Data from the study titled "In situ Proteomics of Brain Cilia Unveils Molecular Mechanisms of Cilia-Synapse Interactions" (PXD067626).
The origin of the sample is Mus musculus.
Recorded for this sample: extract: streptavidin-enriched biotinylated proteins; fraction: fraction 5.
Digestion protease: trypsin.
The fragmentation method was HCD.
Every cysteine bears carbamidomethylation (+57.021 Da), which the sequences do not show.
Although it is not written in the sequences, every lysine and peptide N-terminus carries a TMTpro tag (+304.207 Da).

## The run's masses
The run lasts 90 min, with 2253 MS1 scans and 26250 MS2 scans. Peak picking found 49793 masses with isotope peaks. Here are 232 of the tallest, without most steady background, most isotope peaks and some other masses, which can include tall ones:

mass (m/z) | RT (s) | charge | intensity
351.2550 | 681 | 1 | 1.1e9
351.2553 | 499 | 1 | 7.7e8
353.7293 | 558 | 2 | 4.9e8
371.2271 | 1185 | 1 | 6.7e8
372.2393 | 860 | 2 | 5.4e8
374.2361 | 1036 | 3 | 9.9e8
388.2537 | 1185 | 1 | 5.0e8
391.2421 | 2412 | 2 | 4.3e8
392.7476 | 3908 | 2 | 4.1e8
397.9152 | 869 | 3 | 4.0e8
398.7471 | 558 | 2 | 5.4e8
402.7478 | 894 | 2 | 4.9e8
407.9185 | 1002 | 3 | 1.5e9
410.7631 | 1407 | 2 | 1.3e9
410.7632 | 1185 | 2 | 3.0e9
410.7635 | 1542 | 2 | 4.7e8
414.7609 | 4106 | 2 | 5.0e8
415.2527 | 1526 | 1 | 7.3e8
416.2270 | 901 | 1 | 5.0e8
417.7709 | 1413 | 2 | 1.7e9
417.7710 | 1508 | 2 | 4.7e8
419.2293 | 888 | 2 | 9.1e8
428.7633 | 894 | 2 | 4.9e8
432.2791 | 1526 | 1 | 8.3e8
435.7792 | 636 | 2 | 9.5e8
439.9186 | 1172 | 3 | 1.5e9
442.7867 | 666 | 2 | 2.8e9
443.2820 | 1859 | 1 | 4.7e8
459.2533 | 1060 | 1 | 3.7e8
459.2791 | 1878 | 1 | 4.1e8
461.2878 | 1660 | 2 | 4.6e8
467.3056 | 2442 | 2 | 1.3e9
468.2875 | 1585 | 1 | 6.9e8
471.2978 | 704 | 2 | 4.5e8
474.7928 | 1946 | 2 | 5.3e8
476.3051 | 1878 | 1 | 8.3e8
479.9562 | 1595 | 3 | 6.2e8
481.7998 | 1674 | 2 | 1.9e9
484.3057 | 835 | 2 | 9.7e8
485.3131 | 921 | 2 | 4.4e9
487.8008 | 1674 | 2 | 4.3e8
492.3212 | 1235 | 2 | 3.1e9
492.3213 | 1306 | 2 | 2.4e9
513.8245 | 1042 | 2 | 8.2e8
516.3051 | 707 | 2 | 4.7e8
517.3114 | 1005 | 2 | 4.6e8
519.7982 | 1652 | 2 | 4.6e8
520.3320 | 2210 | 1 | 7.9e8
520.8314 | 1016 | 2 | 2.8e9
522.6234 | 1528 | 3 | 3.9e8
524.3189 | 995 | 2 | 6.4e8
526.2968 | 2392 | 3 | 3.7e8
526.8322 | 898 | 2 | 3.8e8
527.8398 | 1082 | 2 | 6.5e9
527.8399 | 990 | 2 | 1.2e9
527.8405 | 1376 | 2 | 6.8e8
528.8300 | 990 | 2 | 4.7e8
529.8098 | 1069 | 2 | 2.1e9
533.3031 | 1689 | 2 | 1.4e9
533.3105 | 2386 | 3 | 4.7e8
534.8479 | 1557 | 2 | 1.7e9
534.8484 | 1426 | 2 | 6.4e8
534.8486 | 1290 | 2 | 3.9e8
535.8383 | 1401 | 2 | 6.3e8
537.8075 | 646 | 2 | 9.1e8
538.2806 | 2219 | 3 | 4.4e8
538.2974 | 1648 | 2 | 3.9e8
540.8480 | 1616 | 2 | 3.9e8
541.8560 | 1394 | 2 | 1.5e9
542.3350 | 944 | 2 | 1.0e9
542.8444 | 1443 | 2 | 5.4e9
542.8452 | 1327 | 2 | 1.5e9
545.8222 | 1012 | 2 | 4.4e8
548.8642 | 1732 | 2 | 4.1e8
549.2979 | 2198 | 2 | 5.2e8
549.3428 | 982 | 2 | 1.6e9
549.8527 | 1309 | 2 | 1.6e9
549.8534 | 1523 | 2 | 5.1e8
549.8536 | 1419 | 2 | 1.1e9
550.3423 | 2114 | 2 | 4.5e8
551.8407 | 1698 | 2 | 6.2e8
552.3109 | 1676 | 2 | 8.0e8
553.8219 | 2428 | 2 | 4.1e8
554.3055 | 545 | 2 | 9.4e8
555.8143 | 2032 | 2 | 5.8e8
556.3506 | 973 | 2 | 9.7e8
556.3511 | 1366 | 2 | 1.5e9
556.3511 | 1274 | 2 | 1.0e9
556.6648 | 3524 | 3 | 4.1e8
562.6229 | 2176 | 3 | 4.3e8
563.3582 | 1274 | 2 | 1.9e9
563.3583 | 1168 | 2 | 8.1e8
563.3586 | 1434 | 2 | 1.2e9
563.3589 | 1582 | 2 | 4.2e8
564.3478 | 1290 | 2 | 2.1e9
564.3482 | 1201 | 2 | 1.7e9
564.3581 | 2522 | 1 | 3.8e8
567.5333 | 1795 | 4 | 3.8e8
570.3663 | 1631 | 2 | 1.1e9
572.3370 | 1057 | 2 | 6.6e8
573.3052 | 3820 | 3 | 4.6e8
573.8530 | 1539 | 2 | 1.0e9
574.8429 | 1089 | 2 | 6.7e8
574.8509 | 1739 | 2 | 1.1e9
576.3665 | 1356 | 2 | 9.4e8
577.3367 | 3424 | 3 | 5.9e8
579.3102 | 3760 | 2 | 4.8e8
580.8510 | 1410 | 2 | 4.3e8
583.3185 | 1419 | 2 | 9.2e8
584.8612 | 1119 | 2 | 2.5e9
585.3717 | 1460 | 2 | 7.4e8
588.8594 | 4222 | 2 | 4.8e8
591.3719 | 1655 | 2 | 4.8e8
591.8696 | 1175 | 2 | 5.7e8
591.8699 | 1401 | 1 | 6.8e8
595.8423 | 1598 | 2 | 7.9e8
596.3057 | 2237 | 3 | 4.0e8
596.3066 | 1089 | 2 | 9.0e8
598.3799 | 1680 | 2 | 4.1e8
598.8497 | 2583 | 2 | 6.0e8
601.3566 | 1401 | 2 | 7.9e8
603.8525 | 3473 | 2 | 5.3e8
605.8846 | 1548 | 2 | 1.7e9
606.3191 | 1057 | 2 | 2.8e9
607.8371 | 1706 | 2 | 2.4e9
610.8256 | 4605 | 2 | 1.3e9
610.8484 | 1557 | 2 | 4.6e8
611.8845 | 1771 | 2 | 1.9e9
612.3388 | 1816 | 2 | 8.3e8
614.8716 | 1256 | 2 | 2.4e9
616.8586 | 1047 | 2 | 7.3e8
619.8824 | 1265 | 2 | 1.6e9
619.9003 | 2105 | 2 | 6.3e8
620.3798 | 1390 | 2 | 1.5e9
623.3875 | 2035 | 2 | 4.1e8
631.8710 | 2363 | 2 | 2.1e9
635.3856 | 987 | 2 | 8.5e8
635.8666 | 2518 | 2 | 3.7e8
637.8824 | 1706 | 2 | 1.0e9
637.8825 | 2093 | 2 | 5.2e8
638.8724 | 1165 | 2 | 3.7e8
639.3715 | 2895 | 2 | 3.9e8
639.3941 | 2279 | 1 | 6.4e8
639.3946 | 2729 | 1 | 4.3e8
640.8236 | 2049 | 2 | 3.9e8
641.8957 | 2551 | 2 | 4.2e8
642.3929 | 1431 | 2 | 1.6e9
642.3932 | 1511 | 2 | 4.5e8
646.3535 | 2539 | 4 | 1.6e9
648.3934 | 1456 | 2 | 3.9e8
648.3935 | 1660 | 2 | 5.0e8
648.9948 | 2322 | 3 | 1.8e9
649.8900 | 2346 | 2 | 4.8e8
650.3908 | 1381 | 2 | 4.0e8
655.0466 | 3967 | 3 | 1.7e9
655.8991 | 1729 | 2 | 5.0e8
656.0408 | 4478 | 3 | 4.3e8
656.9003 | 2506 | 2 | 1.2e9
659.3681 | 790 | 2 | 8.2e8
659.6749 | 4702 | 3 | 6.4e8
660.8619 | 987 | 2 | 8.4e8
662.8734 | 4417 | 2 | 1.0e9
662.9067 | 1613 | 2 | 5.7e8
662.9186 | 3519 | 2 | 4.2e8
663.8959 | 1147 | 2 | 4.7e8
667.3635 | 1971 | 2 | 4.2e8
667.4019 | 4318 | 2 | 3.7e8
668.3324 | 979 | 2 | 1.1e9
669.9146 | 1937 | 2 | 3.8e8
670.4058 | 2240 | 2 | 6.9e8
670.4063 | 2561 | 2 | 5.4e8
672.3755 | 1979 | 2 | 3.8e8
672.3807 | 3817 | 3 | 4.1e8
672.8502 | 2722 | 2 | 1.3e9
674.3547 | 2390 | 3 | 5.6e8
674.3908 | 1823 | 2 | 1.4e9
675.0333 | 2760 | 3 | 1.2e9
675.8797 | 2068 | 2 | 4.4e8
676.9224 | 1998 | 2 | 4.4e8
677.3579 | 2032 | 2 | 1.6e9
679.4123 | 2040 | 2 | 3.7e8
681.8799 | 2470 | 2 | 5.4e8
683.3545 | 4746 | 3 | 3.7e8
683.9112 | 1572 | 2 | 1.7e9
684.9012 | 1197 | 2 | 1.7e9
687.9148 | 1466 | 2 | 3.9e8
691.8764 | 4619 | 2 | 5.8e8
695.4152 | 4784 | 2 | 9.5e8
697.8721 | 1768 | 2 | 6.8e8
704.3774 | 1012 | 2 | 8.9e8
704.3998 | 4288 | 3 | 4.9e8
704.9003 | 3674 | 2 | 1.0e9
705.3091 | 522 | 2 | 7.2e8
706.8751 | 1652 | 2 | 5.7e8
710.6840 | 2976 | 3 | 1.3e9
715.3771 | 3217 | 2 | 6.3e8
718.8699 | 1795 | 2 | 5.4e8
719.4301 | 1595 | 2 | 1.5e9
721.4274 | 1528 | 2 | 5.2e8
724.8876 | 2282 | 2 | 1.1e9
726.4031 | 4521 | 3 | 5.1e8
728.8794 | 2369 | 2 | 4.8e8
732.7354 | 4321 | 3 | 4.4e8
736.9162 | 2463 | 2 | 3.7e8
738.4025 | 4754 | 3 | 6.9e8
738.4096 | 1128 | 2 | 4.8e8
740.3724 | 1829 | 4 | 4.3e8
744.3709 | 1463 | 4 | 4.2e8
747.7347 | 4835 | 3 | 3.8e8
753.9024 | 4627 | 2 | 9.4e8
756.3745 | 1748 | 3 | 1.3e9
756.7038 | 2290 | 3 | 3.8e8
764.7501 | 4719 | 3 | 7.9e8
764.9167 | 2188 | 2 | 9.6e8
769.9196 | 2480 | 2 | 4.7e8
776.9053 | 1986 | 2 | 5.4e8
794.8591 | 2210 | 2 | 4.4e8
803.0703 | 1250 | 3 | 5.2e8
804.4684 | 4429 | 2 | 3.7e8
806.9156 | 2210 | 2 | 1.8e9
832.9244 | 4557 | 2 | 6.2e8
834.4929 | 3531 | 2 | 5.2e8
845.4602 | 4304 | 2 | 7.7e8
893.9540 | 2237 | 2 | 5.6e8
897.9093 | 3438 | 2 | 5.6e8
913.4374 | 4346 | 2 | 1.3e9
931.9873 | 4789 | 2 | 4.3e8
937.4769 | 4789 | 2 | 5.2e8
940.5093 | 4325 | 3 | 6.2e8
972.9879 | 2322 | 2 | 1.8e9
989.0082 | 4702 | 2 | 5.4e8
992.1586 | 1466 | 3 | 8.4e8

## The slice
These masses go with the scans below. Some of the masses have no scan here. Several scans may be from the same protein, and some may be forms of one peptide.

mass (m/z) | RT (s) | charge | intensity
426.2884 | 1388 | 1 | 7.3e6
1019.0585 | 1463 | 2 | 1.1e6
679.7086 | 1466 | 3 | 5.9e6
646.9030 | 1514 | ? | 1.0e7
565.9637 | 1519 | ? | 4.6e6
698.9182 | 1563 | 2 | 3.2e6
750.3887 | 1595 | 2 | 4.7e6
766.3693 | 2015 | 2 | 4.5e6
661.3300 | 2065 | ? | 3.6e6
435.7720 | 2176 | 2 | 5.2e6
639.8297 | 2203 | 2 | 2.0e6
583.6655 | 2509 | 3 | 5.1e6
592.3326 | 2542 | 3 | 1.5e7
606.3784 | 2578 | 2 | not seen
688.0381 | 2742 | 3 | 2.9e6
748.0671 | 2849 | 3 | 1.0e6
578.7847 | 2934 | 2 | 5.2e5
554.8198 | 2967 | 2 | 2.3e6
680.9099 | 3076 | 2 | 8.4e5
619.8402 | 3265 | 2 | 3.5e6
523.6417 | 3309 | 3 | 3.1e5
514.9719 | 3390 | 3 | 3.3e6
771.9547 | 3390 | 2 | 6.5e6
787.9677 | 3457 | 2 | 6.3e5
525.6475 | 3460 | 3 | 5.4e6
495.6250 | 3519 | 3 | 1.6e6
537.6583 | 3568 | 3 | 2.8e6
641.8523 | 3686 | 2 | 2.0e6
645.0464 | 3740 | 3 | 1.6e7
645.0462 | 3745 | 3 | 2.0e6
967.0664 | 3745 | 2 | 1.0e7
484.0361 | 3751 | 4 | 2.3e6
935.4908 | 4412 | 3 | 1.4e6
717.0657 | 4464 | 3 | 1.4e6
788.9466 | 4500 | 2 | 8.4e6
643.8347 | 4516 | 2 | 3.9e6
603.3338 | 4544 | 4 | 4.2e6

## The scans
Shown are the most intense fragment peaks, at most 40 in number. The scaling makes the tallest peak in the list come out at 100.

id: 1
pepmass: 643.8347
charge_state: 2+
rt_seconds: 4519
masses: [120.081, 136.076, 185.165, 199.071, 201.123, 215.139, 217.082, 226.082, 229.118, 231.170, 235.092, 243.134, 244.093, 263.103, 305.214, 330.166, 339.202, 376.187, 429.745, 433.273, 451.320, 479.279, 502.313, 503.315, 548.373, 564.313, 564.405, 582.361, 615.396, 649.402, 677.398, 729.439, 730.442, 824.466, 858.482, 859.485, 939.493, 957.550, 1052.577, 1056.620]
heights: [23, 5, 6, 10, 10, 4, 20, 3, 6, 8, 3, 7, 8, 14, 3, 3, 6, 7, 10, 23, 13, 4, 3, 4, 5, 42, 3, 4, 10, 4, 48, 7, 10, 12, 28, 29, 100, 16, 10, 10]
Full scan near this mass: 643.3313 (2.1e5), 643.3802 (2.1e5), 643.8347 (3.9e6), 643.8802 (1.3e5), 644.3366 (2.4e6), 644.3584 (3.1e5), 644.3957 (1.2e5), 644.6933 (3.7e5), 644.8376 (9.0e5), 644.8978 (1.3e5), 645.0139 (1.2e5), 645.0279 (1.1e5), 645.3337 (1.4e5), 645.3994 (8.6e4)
Possible sequences: {"QMLFDLES": "99%"}
From: Vacuolar protein sorting-associated protein 28 homolog (Vps28, Q9D1C8)
Peak identities: 120.081 imm F, 201.123 internal DL-CO, 215.139 internal LE-CO, 217.082 y2-H2O, 229.118 internal DL, 235.092 y2, 243.134 internal LE, 263.103 internal FD, 305.214 tag ion, 330.166 y3-H2O, 376.187 internal LFD, 433.273 b1, 564.313 b2, 649.402 a3, 677.398 b3, 824.466 b4, 939.493 b5, 1052.577 b6

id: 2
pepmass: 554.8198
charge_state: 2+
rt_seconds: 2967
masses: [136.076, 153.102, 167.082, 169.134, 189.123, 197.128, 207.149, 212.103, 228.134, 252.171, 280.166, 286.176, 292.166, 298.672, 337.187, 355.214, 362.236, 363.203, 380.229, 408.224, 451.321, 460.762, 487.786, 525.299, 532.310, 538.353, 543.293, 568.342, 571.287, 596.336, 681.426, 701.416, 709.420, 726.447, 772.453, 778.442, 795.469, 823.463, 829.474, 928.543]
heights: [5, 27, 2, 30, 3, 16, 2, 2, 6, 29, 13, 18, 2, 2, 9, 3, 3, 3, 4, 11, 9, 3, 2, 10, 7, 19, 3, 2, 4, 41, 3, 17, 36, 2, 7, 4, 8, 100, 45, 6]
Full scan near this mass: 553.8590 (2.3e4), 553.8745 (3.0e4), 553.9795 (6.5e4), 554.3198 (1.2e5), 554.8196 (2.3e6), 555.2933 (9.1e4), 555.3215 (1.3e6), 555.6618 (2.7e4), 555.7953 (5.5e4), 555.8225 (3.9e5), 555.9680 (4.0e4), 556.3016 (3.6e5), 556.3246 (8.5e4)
Possible sequences: {"GYALNPVA": "99%"}
From: Malonyl-CoA decarboxylase, mitochondrial (Mlycd, Q99J39)
Peak identities: 136.076 imm Y, 169.134 internal PV-CO, 189.123 y2, 197.128 internal PV, 212.103 internal NP, 228.134 internal LN, 286.176 y3, 362.236 b1, 525.299 b2, 568.342 a3, 596.336 b3, 681.426 a4, 709.420 b4, 795.469 a5, 823.463 b5

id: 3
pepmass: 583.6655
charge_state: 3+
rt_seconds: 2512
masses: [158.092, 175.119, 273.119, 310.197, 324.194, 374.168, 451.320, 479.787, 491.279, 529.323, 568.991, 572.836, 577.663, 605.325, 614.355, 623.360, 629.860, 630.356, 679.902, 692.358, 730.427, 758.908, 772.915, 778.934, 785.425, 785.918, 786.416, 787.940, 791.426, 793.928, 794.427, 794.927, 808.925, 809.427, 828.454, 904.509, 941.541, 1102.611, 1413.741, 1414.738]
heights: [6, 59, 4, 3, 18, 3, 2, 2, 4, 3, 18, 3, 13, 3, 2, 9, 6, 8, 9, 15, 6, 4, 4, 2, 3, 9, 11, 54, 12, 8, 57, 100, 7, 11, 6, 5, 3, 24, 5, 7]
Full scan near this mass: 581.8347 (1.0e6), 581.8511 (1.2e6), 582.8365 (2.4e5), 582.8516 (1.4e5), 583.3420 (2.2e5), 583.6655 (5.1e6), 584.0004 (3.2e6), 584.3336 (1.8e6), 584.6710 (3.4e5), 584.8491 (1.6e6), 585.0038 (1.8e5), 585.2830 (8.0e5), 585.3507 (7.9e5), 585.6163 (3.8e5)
Possible sequences: {"GERPTLVSTLTDR": "99%"}
From: [F-actin]-monooxygenase MICAL3 (Mical3, Q8CJ19)
Peak identities: 158.092 y1-NH3, 175.119 y1, 273.119 y2-NH3, 324.194 b3^2+, 374.168 y3-NH3, 479.787 b6^2+, 491.279 b2, 529.323 b7^2+, 572.836 b8^2+, 577.663 precursor-H2O^3+, 605.325 y5, 614.355 b9-H2O^2+, 623.360 b9^2+, 629.860 y11^2+, 630.356 b3-NH3, 679.902 b10^2+, 692.358 y6, 730.427 b11^2+, 778.934 b12-H2O^2+, 787.940 b12^2+, 791.426 y7, 828.454 b5-NH3, 904.509 y8, 941.541 b6-NH3, 1102.611 y10

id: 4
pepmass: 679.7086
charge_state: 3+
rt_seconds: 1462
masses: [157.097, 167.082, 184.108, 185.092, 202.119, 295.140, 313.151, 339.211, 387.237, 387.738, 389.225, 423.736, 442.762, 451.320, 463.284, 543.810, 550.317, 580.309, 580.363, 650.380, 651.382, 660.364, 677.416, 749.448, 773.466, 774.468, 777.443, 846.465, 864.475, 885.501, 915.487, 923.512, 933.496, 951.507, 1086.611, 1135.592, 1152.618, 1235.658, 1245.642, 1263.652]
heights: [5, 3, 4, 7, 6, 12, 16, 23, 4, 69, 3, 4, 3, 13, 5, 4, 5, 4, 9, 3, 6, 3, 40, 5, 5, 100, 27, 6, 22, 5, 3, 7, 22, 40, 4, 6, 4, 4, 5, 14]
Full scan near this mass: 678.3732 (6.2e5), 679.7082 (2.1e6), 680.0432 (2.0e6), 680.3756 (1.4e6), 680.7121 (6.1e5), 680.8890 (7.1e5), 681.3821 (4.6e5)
Possible sequences: {"GTSQVSSPSQPPEK": "99%"}
From: [F-actin]-monooxygenase MICAL3 (Mical3, Q8CJ19)
Peak identities: 157.097 internal SP-CO, 167.082 internal SP-H2O, 185.092 internal SP, 295.140 internal PSQ-H2O, 313.151 internal PSQ, 339.211 y3^2+, 387.738 y4^2+, 442.762 y5-H2O^2+, 451.320 y1, 463.284 b2, 543.810 y7^2+, 550.317 b3, 580.363 y2, 660.364 b4-H2O, 677.416 y3, 749.448 a5, 774.468 y4, 777.443 b5, 846.465 b6-H2O, 864.475 b6, 885.501 y5-NH3, 923.512 a7, 933.496 b7-H2O, 951.507 b7, 1086.611 y7, 1135.592 b9, 1235.658 a10, 1245.642 b10-H2O, 1263.652 b10

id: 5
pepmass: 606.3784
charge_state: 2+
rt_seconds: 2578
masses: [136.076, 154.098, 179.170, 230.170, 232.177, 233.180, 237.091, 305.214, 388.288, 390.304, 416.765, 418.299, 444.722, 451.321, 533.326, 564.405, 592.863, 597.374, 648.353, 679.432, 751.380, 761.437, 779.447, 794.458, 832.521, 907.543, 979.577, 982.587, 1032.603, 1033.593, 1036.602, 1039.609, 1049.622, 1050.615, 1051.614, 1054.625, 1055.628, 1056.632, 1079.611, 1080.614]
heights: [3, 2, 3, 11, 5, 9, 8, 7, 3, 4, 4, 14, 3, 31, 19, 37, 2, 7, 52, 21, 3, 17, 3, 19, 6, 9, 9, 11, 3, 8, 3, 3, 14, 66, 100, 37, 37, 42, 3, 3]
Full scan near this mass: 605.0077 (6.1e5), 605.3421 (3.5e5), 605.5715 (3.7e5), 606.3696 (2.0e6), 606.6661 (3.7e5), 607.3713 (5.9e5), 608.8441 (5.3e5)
Possible sequences: no confident match

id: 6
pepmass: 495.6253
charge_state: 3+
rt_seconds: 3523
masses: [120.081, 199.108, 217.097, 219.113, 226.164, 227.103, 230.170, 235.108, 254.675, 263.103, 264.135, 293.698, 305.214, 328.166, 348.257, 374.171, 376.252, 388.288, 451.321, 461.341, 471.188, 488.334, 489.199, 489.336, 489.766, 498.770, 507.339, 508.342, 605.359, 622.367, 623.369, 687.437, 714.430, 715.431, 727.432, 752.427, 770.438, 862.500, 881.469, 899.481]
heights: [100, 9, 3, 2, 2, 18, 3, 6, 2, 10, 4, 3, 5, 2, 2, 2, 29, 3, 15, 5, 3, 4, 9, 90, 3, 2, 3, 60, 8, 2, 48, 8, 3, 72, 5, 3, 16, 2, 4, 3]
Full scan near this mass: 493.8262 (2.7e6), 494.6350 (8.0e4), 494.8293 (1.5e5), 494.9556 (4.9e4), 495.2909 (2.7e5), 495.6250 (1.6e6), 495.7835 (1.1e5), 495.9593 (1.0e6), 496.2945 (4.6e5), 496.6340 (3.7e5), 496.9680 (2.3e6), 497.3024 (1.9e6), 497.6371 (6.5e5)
Possible sequences: {"ALPEFDGK": "99%"}
From: Endoplasmin (Hsp90b1, P08113)
Peak identities: 120.081 imm F, 199.108 internal PE-CO, 226.164 y1^2+, 227.103 internal PE, 235.108 internal FD-CO, 254.675 y2^2+, 263.103 internal FD, 305.214 tag ion, 348.257 a1, 374.171 internal PEF, 376.252 b1, 451.321 y1, 461.341 a2, 489.199 internal PEFD, 489.336 b2, 489.766 y6-H2O^2+, 498.770 y6^2+, 508.342 y2, 605.359 y3-H2O, 623.369 y3, 687.437 a4, 715.431 b4, 752.427 y4-H2O, 770.438 y4, 862.500 b5, 881.469 y5-H2O, 899.481 y5

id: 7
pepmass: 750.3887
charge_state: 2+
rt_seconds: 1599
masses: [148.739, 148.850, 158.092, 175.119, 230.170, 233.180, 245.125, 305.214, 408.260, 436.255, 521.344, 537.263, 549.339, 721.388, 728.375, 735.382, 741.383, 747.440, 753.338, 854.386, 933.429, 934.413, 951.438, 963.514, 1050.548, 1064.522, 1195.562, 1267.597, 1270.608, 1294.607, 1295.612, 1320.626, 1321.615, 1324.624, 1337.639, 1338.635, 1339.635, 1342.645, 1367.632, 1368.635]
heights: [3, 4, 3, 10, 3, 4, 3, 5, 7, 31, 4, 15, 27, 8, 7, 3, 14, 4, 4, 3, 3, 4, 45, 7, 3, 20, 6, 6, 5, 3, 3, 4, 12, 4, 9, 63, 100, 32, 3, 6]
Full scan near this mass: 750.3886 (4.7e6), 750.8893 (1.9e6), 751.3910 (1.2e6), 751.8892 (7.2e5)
Possible sequences: {"MLPTSESSTSR": "99%"}
From: [F-actin]-monooxygenase MICAL3 (Mical3, Q8CJ19)
Peak identities: 158.092 y1-NH3, 175.119 y1, 245.125 y2-NH3, 305.214 tag ion, 408.260 a1, 436.255 b1, 521.344 a2, 537.263 y5, 549.339 b2, 741.383 precursor-H2O^2+, 747.440 b4, 753.338 y7, 854.386 y8, 933.429 y9-H2O, 934.413 y9-NH3, 951.438 y9, 963.514 b6, 1050.548 b7, 1064.522 y10

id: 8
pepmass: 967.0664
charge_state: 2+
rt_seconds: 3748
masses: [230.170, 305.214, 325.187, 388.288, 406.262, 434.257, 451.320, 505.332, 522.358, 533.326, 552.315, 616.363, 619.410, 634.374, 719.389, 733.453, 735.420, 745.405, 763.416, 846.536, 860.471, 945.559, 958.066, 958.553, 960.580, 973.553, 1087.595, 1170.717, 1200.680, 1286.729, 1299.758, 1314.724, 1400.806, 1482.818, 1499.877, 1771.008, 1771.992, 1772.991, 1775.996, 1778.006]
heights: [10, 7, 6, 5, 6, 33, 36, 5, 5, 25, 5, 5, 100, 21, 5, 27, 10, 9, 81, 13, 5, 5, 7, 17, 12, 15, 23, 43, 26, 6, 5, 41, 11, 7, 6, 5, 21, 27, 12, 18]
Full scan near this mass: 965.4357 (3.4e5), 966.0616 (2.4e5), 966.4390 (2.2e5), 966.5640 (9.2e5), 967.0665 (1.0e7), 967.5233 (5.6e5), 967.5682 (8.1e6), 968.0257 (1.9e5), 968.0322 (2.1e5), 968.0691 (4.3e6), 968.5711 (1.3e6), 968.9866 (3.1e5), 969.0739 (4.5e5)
Possible sequences: {"EVTEPLNLNPAK": "99%"}
From: N-acylneuraminate cytidylyltransferase (Cmas, Q99KK2)
Peak identities: 305.214 tag ion, 325.187 internal PLN, 406.262 a1, 434.257 b1, 451.320 y1, 505.332 a2, 522.358 y2, 533.326 b2, 552.315 internal PLNLN, 616.363 b3-H2O, 619.410 y3, 634.374 b3, 733.453 y4, 735.420 a4, 745.405 b4-H2O, 763.416 b4, 846.536 y5, 860.471 b5, 945.559 a6, 958.066 precursor-H2O^2+, 958.553 precursor-NH3^2+, 960.580 y6, 973.553 b6, 1087.595 b7, 1170.717 y8, 1200.680 b8, 1286.729 a9, 1299.758 y9, 1314.724 b9, 1400.806 y10, 1482.818 b11, 1499.877 y11

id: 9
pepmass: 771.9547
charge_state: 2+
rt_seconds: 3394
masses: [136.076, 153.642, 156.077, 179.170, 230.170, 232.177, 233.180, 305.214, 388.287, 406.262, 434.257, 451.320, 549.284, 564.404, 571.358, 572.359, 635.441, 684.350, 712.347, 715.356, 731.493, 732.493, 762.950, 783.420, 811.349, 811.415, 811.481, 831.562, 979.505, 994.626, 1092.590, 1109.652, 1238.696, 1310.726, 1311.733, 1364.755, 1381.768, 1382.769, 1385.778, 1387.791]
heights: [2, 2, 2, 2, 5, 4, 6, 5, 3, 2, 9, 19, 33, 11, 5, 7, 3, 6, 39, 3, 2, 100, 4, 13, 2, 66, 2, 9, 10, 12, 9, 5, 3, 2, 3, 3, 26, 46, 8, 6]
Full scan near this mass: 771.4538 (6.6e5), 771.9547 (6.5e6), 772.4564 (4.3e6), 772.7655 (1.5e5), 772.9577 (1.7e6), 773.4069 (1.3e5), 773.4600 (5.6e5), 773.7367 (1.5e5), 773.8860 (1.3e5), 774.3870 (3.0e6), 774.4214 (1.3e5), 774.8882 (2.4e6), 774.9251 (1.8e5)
Possible sequences: {"EDYVPALK": "99%"}
From: Superkiller complex protein 3 (Skic3, F8VPK0)
Peak identities: 136.076 imm Y, 305.214 tag ion, 406.262 a1, 434.257 b1, 451.320 y1, 549.284 b2, 564.404 y2, 635.441 y3, 684.350 a3, 712.347 b3, 732.493 y4, 762.950 precursor-H2O^2+, 783.420 a4, 811.415 b4, 831.562 y5, 979.505 b6, 994.626 y6, 1092.590 b7, 1109.652 y7

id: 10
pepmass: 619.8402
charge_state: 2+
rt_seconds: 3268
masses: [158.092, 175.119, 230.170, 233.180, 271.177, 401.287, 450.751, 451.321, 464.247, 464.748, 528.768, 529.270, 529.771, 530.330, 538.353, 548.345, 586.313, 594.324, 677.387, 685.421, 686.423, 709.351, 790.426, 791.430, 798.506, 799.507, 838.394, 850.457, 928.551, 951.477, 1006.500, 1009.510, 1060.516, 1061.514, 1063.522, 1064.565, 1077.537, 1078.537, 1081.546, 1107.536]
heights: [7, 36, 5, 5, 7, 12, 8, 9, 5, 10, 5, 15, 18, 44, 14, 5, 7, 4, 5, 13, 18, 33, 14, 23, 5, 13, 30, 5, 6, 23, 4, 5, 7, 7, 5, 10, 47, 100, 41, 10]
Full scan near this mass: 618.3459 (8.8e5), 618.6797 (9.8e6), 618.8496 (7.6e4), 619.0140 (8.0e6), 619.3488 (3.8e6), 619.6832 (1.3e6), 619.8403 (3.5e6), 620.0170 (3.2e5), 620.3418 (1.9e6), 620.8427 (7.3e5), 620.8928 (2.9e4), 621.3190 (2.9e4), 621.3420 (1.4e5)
Possible sequences: {"SAMDELLR": "98%"}
From: Malonyl-CoA decarboxylase, mitochondrial (Mlycd, Q99J39)
Peak identities: 158.092 y1-NH3, 175.119 y1, 271.177 y2-NH3, 401.287 y3, 530.330 y4, 594.324 b3, 709.351 b4, 838.394 b5, 951.477 b6, 1064.565 b7

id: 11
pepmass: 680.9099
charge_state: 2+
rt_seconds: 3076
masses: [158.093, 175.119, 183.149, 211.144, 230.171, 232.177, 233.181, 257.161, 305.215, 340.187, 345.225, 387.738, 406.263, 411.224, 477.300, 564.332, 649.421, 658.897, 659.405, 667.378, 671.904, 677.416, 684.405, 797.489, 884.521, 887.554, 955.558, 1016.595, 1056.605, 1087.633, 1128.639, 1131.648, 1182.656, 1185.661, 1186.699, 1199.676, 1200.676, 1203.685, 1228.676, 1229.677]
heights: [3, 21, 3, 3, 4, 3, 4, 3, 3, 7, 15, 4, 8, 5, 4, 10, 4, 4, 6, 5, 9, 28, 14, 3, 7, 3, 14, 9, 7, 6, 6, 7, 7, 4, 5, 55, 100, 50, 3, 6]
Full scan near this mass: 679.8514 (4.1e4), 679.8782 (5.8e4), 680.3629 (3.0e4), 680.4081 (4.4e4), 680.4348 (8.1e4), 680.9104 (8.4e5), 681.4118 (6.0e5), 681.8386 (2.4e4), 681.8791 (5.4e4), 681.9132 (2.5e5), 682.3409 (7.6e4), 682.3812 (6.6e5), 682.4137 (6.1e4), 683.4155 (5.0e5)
Possible sequences: {"TASIPLEAVR": "99%"}
From: Large ribosomal subunit protein mL38 (Mrpl38, Q8K2M0)
Peak identities: 158.093 y1-NH3, 175.119 y1, 257.161 y2-NH3, 305.215 tag ion, 340.187 internal PLE, 345.225 y3, 406.263 b1, 411.224 internal PLEA, 477.300 b2, 564.332 b3, 649.421 a4, 659.405 b4-H2O, 667.378 y6-NH3, 671.904 precursor-H2O^2+, 677.416 b4, 684.405 y6, 797.489 y7, 884.521 y8, 887.554 b6, 955.558 y9, 1016.595 b7, 1087.633 b8, 1186.699 b9

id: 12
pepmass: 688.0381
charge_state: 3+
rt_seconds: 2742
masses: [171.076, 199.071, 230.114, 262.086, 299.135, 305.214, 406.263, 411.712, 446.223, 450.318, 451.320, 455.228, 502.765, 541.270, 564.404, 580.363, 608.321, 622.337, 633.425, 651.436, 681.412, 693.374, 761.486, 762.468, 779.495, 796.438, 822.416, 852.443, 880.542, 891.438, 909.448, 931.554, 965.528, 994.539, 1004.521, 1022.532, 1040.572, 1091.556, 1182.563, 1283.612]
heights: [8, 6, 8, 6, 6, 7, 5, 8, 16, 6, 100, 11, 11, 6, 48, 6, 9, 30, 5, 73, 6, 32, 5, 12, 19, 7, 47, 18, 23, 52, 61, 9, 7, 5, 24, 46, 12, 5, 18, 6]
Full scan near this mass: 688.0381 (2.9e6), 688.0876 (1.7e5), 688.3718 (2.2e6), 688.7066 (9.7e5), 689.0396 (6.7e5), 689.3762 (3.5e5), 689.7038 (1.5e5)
Possible sequences: {"TSEAESLCTQSLK": "99%"}
From: Superkiller complex protein 3 (Skic3, F8VPK0)
Peak identities: 230.114 internal TQ, 262.086 internal CT, 305.214 tag ion, 406.263 b1, 451.320 y1, 564.404 y2, 622.337 b3, 633.425 y3-H2O, 651.436 y3, 693.374 b4, 761.486 y4-H2O, 762.468 y4-NH3, 779.495 y4, 822.416 b5, 880.542 y5, 891.438 b6-H2O, 909.448 b6, 994.539 a7, 1004.521 b7-H2O, 1022.532 b7, 1040.572 y6, 1182.563 b8, 1283.612 b9

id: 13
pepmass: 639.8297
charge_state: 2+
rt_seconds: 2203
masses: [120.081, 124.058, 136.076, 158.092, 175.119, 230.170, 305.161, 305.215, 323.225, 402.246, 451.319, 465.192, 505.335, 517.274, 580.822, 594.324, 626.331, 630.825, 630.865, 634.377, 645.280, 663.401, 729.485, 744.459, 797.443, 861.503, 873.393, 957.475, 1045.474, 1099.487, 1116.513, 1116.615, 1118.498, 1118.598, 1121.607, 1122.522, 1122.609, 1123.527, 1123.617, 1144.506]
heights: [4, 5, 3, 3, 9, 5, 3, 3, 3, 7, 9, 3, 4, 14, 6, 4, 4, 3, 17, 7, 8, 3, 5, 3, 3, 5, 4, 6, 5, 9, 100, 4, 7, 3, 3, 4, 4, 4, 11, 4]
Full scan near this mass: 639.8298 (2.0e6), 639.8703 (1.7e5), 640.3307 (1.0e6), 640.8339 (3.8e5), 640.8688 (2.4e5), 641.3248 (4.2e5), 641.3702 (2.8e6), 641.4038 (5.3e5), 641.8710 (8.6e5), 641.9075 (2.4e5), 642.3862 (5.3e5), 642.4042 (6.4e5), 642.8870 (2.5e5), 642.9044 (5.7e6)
Possible sequences: {"TVEYCFR": "99%"}
From: Zinc finger with KRAB and SCAN domains 16 (Zkscan16, A2ALW2)
Peak identities: 120.081 imm F, 136.076 imm Y, 158.092 y1-NH3, 175.119 y1, 305.161 y2-NH3, 305.215 tag ion, 465.192 y3-NH3, 505.335 b2, 630.825 precursor-H2O^2+, 634.377 b3, 645.280 y4, 797.443 b4, 873.393 y6, 957.475 b5

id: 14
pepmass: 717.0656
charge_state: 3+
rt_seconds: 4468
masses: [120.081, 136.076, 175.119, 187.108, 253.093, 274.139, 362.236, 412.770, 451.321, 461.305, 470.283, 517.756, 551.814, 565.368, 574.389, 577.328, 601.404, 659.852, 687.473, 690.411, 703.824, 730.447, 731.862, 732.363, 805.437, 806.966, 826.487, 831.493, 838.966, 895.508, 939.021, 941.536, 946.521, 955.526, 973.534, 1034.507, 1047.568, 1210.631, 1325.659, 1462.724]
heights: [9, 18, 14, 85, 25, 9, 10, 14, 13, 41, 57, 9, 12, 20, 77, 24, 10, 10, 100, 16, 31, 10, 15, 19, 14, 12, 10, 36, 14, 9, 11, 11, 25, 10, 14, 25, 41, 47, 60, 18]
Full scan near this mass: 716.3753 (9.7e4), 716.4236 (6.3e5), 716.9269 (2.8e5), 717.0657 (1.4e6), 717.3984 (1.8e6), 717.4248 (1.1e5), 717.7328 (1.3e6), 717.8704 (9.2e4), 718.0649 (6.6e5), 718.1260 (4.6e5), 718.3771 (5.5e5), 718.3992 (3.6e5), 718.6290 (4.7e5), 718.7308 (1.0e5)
Possible sequences: {"GVILHDYTDTELLLSR": "99%"}
From: [F-actin]-monooxygenase MICAL3 (Mical3, Q8CJ19)
Peak identities: 136.076 imm Y, 175.119 y1, 253.093 internal HD, 362.236 b1, 412.770 b5^2+, 461.305 b2, 470.283 b6^2+, 551.814 b7^2+, 574.389 b3, 601.404 y5, 659.852 b9^2+, 687.473 b4, 730.447 y6, 731.862 y12^2+, 732.363 y12^2+ isotope, 831.493 y7, 946.521 y8, 1047.568 y9, 1210.631 y10, 1325.659 y11, 1462.724 y12

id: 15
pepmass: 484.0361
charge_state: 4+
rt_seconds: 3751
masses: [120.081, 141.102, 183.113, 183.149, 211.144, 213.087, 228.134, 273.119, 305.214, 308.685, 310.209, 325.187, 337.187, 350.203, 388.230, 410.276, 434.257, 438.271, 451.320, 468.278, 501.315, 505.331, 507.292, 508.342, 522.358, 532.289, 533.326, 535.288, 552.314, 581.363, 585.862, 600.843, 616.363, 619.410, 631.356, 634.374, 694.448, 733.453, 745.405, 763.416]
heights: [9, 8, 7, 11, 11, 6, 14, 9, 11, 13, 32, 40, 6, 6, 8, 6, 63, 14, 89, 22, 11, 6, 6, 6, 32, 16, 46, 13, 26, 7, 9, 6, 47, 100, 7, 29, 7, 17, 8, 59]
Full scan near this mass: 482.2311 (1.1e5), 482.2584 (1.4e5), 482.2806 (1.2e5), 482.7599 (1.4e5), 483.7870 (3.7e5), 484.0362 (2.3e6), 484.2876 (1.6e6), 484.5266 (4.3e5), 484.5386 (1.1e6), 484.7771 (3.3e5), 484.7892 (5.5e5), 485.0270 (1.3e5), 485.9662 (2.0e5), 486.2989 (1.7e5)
Same neutral mass as scan 8, at another charge and at about the same time. The peaks in common include scan 8's b1, b2, b3, b4, y1, y2, y3 and y4.
Possible sequences: {"EVTEPLNLNPAK": "99%"}
From: N-acylneuraminate cytidylyltransferase (Cmas, Q99KK2)
Peak identities: 183.149 internal PL-CO, 211.144 internal PL, 228.134 internal LN, 305.214 tag ion, 310.209 y3^2+, 325.187 internal PLN, 434.257 b1, 438.271 internal PLNL, 451.320 y1, 505.331 a2, 522.358 y2, 533.326 b2, 552.314 internal PLNLN, 585.862 y8^2+, 616.363 b3-H2O, 619.410 y3, 634.374 b3, 733.453 y4, 745.405 b4-H2O, 763.416 b4

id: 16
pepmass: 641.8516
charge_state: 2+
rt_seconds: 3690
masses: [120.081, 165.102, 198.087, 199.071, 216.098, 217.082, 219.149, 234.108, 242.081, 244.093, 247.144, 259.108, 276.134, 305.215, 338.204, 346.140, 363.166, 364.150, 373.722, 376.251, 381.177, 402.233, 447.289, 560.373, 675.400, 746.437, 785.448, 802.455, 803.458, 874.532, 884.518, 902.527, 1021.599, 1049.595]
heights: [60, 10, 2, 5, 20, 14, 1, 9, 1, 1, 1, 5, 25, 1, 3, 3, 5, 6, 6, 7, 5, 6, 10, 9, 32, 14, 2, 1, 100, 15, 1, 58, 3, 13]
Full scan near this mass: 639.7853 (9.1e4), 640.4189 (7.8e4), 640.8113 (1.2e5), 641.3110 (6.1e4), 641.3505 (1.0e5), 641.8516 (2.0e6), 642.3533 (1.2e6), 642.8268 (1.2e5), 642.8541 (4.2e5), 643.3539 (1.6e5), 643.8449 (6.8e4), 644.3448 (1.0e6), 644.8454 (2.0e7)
Possible sequences: {"AALDAGVFQS": "99%"}
From: N-acylneuraminate cytidylyltransferase (Cmas, Q99KK2)
Peak identities: 120.081 imm F, 216.098 y2-H2O, 217.082 y2-NH3, 219.149 internal VF-CO, 234.108 y2, 244.093 internal DAG, 247.144 internal VF, 276.134 internal FQ, 305.215 tag ion, 363.166 y3-H2O, 364.150 y3-NH3, 376.251 b1, 381.177 y3, 447.289 b2, 560.373 b3, 675.400 b4, 746.437 b5, 785.448 b6-H2O, 803.458 b6, 874.532 a7, 884.518 b7-H2O, 902.527 b7, 1021.599 a8, 1049.595 b8

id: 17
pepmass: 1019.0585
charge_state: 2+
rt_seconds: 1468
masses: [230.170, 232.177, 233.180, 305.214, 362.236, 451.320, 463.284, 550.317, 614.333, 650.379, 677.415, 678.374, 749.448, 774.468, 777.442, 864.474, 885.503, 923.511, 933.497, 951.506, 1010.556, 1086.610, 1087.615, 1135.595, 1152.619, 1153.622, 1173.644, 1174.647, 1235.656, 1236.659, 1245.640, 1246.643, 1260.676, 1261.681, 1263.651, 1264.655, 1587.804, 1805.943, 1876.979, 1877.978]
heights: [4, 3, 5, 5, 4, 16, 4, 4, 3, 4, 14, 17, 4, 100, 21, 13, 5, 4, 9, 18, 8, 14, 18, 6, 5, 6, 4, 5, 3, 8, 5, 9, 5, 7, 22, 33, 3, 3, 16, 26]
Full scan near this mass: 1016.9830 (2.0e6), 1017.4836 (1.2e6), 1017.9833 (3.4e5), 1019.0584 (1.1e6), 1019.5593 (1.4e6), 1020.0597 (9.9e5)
Same neutral mass as scan 4, in a different charge state and at about the same time. The peaks in common include scan 4's b6, b7, b9, b10, y1, y3, y4 and y7.
Possible sequences: {"GTSQVSSPSQPPEK": "99%"}
From: [F-actin]-monooxygenase MICAL3 (Mical3, Q8CJ19)
Peak identities: 305.214 tag ion, 362.236 b1, 451.320 y1, 463.284 b2, 550.317 b3, 650.379 a4, 677.415 y3, 678.374 b4, 749.448 a5, 774.468 y4, 777.442 b5, 864.474 b6, 885.503 y5-NH3, 923.511 a7, 933.497 b7-H2O, 951.506 b7, 1086.610 y7, 1087.615 y7 isotope, 1135.595 b9, 1173.644 y8, 1174.647 y8 isotope, 1235.656 a10, 1245.640 b10-H2O, 1260.676 y9, 1261.681 y9 isotope, 1263.651 b10, 1264.655 b10 isotope

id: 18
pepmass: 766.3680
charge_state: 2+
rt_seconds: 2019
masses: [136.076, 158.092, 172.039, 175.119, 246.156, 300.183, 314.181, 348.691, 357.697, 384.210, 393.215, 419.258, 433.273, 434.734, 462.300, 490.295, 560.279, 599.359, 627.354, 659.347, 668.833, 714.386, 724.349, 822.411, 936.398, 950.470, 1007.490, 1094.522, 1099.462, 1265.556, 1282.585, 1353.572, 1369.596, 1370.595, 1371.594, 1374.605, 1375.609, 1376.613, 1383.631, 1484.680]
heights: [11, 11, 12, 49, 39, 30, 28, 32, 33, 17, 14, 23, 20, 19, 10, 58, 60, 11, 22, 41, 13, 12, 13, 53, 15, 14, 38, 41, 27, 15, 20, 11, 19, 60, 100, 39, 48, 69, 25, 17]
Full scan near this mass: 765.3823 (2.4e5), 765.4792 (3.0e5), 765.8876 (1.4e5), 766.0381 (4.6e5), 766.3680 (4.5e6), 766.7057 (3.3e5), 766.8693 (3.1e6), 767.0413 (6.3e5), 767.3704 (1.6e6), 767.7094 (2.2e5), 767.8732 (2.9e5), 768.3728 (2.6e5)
Possible sequences: {"QYGWSGNMER": "75%"}
From: Endoplasmin (Hsp90b1, P08113), if the peptide is right
Peak identities: 136.076 imm Y, 158.092 y1-NH3, 175.119 y1, 433.273 b1, 822.411 b4-NH3, 936.398 y8, 1099.462 y9

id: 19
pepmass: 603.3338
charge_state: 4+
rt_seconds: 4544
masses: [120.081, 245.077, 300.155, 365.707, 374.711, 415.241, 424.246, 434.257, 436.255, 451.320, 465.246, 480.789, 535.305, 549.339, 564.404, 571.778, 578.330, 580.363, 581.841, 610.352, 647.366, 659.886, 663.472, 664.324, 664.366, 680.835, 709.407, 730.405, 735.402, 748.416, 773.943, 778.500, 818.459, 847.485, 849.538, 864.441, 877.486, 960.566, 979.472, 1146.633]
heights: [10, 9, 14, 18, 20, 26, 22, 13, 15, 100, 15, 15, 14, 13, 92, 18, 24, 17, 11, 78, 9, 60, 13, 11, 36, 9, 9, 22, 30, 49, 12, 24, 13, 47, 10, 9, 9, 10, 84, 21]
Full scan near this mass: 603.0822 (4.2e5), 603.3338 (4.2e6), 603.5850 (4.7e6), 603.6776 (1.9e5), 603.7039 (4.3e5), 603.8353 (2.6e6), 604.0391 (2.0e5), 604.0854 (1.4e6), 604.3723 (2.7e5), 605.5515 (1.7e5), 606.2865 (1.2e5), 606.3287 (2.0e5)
Possible sequences: {"MLDAEDIVGTLRPDEK": "99%"}
From: a variant or close relative of Alpha-actinin-4 (Actn4, P57780)
Peak identities: 245.077 internal ED, 300.155 internal LDA, 436.255 b1, 451.320 y1, 549.339 b2, 580.363 y2, 581.841 y7^2+, 610.352 y8^2+, 659.886 y9^2+, 664.366 b3, 735.402 b4, 773.943 y11^2+, 864.441 b5, 979.472 b6

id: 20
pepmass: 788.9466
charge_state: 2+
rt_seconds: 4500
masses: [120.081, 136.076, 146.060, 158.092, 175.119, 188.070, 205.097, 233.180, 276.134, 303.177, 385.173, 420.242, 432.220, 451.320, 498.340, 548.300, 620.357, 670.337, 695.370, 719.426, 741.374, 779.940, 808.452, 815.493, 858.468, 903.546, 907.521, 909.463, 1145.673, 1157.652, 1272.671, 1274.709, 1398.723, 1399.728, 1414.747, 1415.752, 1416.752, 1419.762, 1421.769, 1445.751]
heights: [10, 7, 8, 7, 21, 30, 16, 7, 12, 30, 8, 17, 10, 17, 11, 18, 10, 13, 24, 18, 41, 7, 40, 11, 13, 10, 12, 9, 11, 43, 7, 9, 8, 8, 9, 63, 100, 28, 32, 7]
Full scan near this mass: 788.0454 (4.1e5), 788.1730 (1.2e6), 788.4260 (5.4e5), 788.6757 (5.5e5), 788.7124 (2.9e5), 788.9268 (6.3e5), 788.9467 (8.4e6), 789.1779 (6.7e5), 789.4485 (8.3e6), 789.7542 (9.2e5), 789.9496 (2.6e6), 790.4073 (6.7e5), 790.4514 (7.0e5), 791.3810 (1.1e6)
Possible sequences: {"DSLVALLEEQR": "99%"}
From: [F-actin]-monooxygenase MICAL3 (Mical3, Q8CJ19)
Peak identities: 158.092 y1-NH3, 175.119 y1, 303.177 y2, 420.242 b1, 432.220 y3, 620.357 b3, 719.426 b4, 779.940 precursor-H2O^2+, 858.468 y7, 903.546 b6, 1145.673 b8, 1157.652 y10, 1274.709 b9

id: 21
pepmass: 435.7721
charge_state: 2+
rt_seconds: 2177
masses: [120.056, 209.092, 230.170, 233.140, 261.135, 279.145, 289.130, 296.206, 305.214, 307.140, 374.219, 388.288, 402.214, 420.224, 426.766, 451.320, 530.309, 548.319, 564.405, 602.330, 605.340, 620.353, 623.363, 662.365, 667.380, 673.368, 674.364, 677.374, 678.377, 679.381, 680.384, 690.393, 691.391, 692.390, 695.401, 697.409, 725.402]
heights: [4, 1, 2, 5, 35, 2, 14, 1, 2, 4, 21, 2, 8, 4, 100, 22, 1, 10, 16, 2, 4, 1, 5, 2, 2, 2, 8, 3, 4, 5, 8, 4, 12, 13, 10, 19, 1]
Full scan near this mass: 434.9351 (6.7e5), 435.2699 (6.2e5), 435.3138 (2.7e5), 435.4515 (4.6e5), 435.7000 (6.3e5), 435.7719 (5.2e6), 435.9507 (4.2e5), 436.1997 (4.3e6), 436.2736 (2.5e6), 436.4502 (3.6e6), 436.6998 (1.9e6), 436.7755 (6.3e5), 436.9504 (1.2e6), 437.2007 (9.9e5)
Possible sequences: no peptide assigned

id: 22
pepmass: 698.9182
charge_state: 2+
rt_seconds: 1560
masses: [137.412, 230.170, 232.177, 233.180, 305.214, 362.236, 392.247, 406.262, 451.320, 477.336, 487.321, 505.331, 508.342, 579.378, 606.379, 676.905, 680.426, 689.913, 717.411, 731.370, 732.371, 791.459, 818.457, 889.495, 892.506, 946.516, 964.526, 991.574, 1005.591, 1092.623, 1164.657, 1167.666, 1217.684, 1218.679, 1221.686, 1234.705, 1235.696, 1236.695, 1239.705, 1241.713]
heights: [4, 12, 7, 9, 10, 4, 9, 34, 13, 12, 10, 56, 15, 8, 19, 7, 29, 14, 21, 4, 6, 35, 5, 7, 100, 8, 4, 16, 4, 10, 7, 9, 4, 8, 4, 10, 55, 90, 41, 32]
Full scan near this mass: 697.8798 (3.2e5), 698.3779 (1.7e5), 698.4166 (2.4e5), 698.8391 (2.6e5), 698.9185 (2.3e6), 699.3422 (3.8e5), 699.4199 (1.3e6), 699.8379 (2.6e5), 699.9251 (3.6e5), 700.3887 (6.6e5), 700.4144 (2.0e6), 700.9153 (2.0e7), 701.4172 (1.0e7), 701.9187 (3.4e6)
Possible sequences: {"TVPDTAGK": "99%"}
From: Opioid growth factor receptor-like protein 1 (Ogfrl1, Q8VE52)
Peak identities: 305.214 tag ion, 406.262 b1, 451.320 y1, 477.336 a2, 487.321 b2-H2O, 505.331 b2, 508.342 y2, 579.378 y3, 680.426 y4, 689.913 precursor-H2O^2+, 717.411 b4, 818.457 b5, 889.495 b6, 892.506 y6, 946.516 b7, 991.574 y7

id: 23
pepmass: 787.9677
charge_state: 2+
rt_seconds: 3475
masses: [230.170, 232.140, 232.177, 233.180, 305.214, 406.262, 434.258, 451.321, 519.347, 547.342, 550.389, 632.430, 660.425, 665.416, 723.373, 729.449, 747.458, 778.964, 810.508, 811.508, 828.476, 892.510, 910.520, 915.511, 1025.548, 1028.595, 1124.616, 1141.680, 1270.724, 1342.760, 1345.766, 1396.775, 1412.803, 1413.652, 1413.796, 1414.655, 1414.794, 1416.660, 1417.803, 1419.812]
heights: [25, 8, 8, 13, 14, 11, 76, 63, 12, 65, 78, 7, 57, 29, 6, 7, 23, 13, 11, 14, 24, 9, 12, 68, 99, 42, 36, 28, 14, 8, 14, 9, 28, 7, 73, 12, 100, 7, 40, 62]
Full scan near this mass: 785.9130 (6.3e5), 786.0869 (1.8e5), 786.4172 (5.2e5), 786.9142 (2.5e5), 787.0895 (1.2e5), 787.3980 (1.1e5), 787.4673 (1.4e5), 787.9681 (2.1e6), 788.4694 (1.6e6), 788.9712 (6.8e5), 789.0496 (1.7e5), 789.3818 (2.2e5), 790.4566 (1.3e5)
Possible sequences: {"EIISYDVK": "99%"}
From: N-acylneuraminate cytidylyltransferase (Cmas, Q99KK2)
Peak identities: 305.214 tag ion, 406.262 a1, 434.258 b1, 451.321 y1, 519.347 a2, 547.342 b2, 550.389 y2, 632.430 a3, 660.425 b3, 665.416 y3, 729.449 b4-H2O, 747.458 b4, 778.964 precursor-H2O^2+, 828.476 y4, 892.510 b5-H2O, 910.520 b5, 915.511 y5, 1025.548 b6, 1028.595 y6, 1124.616 b7, 1141.680 y7

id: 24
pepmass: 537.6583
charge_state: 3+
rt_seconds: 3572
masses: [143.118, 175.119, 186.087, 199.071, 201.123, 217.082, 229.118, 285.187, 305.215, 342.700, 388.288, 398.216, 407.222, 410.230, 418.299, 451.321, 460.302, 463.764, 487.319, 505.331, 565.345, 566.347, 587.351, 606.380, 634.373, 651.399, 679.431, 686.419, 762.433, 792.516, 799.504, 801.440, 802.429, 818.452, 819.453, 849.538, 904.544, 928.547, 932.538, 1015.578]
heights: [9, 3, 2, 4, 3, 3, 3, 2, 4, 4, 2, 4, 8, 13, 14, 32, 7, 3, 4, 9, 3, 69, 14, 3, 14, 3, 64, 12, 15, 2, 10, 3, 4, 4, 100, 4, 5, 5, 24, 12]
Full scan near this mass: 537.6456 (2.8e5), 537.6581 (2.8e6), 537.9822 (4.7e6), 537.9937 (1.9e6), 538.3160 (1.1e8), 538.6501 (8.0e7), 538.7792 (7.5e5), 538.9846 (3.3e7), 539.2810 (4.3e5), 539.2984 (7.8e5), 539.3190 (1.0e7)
Possible sequences: {"LSEQGILDK": "99%"}
From: Glutamate receptor 3 (Gria3, Q9Z2W9)
Peak identities: 186.087 internal QG, 199.071 internal SE-H2O, 201.123 internal LD-CO, 217.082 internal SE, 229.118 internal LD, 305.215 tag ion, 418.299 b1, 451.321 y1, 487.319 b2-H2O, 505.331 b2, 566.347 y2, 606.380 a3, 634.373 b3, 679.431 y3, 762.433 b4, 792.516 y4, 801.440 b5-H2O, 802.429 b5-NH3, 819.453 b5, 849.538 y5, 904.544 a6, 932.538 b6

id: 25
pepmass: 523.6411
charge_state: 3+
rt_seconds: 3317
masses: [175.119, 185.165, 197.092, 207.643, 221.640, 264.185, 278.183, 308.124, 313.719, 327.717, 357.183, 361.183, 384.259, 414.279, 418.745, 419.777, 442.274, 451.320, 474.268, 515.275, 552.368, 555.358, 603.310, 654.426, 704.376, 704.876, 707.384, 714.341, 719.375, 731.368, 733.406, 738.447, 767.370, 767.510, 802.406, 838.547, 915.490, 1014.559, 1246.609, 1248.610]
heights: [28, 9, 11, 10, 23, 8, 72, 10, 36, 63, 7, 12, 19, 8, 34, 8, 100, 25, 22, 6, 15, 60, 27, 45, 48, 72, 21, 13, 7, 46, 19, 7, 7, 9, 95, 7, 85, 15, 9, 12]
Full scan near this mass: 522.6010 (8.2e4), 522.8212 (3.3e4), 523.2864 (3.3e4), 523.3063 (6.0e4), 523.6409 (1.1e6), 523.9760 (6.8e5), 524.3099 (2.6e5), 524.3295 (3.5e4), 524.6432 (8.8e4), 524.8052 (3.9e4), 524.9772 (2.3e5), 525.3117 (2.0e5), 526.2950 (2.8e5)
Possible sequences: {"HLVIAQELADR": "99%"}
From: G-protein-signaling modulator 1 (Gpsm1, Q6IR34)
Peak identities: 175.119 y1, 221.640 b1^2+, 278.183 b2^2+, 327.717 b3^2+, 357.183 y6-H2O^2+, 361.183 y3, 384.259 b4^2+, 414.279 a1, 419.777 b5^2+, 442.274 b1, 474.268 y4, 555.358 b2, 603.310 y5, 654.426 b3, 714.341 y6-NH3, 731.368 y6, 767.510 b4, 802.406 y7, 838.547 b5, 915.490 y8, 1014.559 y9

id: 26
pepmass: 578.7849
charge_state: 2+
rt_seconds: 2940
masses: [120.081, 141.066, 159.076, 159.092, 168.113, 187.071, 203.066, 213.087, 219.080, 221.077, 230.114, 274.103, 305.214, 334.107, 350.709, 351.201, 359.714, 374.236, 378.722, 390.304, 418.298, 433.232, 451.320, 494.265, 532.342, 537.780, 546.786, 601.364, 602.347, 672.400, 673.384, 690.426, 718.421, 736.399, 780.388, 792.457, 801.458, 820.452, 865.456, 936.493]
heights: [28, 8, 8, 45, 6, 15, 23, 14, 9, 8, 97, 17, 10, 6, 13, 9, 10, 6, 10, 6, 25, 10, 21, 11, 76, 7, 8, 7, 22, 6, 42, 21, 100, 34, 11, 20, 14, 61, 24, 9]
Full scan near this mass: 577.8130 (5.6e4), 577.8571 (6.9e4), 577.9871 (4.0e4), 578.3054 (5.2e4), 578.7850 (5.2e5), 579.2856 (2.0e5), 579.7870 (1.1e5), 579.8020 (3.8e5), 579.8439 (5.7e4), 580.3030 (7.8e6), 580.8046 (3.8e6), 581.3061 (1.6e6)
Possible sequences: {"INWM[Oxidation]ADS": "99%"}
From: Malonyl-CoA decarboxylase, mitochondrial (Mlycd, Q99J39)
Peak identities: 159.076 internal AD-CO, 159.092 imm W, 187.071 internal AD, 203.066 y2-H2O, 219.080 internal M[Oxidation]A, 221.077 y2, 274.103 y3-H2O, 305.214 tag ion, 334.107 internal M[Oxidation]AD, 390.304 a1, 418.298 b1, 532.342 b2, 546.786 precursor-CH4SO^2+, 690.426 a3, 718.421 b3, 801.458 b4-CH4SO, 865.456 b4, 936.493 b5

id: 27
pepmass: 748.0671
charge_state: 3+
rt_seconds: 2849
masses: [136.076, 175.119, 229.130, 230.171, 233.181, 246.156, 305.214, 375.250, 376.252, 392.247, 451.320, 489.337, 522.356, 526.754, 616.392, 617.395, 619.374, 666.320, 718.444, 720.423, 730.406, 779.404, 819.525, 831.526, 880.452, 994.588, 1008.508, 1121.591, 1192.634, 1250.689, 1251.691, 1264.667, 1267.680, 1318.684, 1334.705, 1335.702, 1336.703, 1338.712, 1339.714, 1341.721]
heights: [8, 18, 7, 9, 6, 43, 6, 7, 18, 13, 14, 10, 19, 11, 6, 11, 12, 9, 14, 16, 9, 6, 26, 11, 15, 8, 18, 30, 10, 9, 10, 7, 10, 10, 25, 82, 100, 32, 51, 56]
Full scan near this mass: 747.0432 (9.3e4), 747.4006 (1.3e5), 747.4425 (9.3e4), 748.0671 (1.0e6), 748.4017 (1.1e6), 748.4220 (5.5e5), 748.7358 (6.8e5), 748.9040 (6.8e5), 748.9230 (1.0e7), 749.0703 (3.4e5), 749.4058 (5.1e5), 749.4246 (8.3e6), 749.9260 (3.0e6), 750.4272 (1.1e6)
Possible sequences: {"SPGTSM[Oxidation]NGLEEPSIAK": "90%"}
From: [F-actin]-monooxygenase MICAL3 (Mical3, Q8CJ19)
Peak identities: 305.214 tag ion, 392.247 b1, 451.320 y1, 522.356 y2, 819.525 y5, 1121.591 precursor^2+

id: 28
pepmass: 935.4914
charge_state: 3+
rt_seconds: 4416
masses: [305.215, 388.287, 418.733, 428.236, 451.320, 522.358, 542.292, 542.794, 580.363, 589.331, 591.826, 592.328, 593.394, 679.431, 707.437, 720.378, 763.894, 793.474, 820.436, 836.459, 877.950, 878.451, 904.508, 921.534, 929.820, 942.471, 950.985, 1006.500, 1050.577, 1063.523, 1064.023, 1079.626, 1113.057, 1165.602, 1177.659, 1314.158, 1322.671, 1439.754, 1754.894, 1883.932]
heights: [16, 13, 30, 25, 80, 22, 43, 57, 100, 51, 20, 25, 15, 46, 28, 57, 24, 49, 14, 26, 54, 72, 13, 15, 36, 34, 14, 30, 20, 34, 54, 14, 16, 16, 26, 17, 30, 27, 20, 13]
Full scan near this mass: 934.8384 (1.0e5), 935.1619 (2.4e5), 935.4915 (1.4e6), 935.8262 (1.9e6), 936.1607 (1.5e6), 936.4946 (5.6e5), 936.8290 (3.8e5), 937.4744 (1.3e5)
Possible sequences: {"YRPDLIDFDSLDEQNVEK": "99%"}
From: [F-actin]-monooxygenase MICAL3 (Mical3, Q8CJ19)
Peak identities: 305.215 tag ion, 418.733 b4^2+, 451.320 y1, 580.363 y2, 589.331 b7^2+, 679.431 y3, 720.378 b9^2+, 763.894 b10^2+, 793.474 y4, 820.436 b11^2+, 836.459 b4, 877.950 b12^2+, 878.451 b12^2+ isotope, 904.508 y5-NH3, 921.534 y5, 929.820 precursor-NH3^3+, 942.471 b13^2+, 1006.500 b14^2+, 1050.577 y6, 1063.523 b15^2+, 1064.023 b15^2+ isotope, 1113.057 b16^2+, 1165.602 y7, 1177.659 b7, 1439.754 b9, 1754.894 b12, 1883.932 b13

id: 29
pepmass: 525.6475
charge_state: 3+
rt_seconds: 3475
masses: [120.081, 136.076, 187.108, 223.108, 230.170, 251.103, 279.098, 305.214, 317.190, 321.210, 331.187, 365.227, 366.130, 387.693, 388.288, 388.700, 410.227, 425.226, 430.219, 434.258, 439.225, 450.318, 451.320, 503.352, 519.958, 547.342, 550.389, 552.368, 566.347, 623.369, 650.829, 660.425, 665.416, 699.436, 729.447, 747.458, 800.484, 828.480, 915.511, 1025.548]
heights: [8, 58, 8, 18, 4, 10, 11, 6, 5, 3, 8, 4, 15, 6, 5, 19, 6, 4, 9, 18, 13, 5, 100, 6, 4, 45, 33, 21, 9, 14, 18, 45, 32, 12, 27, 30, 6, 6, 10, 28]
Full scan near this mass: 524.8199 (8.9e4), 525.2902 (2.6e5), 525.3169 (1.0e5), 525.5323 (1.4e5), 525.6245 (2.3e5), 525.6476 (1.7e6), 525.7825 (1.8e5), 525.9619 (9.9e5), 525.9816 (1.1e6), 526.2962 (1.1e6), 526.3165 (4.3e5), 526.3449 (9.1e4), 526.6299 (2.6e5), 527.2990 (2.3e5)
Same neutral mass as scan 23, in a different charge state and at about the same time. Shared peaks include scan 23's b3, b4, b6, y1, y2, y3, y4 and y5.
Possible sequences: {"EIISYDVK": "99%"}
From: N-acylneuraminate cytidylyltransferase (Cmas, Q99KK2)
Peak identities: 136.076 imm Y, 223.108 internal SY-CO, 251.103 internal SY, 279.098 internal YD, 305.214 tag ion, 366.130 internal SYD, 434.258 b1, 451.320 y1, 547.342 b2, 550.389 y2, 660.425 b3, 665.416 y3, 729.447 b4-H2O, 747.458 b4, 828.480 y4, 915.511 y5, 1025.548 b6

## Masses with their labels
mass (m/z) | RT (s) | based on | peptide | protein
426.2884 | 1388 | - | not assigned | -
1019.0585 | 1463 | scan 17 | GTSQVSSPSQPPEK | Mical3
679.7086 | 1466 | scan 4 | GTSQVSSPSQPPEK | Mical3
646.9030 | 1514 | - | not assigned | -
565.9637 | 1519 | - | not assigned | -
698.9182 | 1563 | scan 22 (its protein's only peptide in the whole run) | TVPDTAGK | Ogfrl1 (rests on one peptide)
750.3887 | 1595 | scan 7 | MLPTSESSTSR | Mical3
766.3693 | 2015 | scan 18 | QYGWSGNMER (uncertain) | Hsp90b1, if the peptide is right
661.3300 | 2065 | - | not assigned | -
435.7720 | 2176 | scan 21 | not assigned | -
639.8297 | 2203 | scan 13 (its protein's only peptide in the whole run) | TVEYCFR | Zkscan16 (rests on one peptide)
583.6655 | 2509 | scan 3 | GERPTLVSTLTDR | Mical3
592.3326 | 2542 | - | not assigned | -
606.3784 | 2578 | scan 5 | not assigned | -
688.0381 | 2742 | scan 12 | TSEAESLCTQSLK | Skic3
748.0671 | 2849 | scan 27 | SPGTSM[Oxidation]NGLEEPSIAK | Mical3
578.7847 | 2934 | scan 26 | INWM[Oxidation]ADS | Mlycd
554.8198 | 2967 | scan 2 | GYALNPVA | Mlycd
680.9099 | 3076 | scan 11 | TASIPLEAVR | Mrpl38
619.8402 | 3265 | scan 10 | SAMDELLR | Mlycd
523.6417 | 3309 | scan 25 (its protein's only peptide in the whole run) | HLVIAQELADR | Gpsm1 (rests on one peptide)
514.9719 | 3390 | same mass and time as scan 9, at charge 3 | EDYVPALK | Skic3
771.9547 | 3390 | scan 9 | EDYVPALK | Skic3
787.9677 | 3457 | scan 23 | EIISYDVK | Cmas
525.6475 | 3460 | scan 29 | EIISYDVK | Cmas
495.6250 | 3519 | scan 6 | ALPEFDGK | Hsp90b1
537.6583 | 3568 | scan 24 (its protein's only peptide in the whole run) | LSEQGILDK | Gria3 (rests on one peptide)
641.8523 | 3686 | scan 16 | AALDAGVFQS | Cmas
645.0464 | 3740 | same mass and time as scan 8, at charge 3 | EVTEPLNLNPAK | Cmas
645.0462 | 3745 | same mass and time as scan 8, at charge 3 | EVTEPLNLNPAK | Cmas
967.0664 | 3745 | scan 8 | EVTEPLNLNPAK | Cmas
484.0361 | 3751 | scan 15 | EVTEPLNLNPAK | Cmas
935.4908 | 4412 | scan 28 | YRPDLIDFDSLDEQNVEK | Mical3
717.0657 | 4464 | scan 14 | GVILHDYTDTELLLSR | Mical3
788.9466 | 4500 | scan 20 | DSLVALLEEQR | Mical3
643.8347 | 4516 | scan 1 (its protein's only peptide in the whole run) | QMLFDLES | Vps28 (rests on one peptide)
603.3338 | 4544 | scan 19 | MLDAEDIVGTLRPDEK | a variant or close relative of Actn4

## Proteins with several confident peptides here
- Scans 2, 10 and 26: 3 peptides of Malonyl-CoA decarboxylase, mitochondrial (Mlycd, Q99J39). These scans cover residues 37-44, 412-419 and 432-438 of its 492 residues.
- Scans 3, 4, 7, 14, 17, 20, 27 and 28: 7 peptides of [F-actin]-monooxygenase MICAL3 (Mical3, Q8CJ19). These scans cover residues 312-327, 560-577, 698-710, 867-882, 1051-1061, 1148-1161 and 1959-1969 of its 1993 residues.
- Scans 8, 15, 16, 23 and 29: 3 peptides of N-acylneuraminate cytidylyltransferase (Cmas, Q99KK2). These scans cover residues 76-85, 187-198 and 297-304 of its 432 residues.
- Scans 9 and 12: 2 peptides of Superkiller complex protein 3 (Skic3, F8VPK0). These scans cover residues 663-670 and 1341-1353 of its 1563 residues.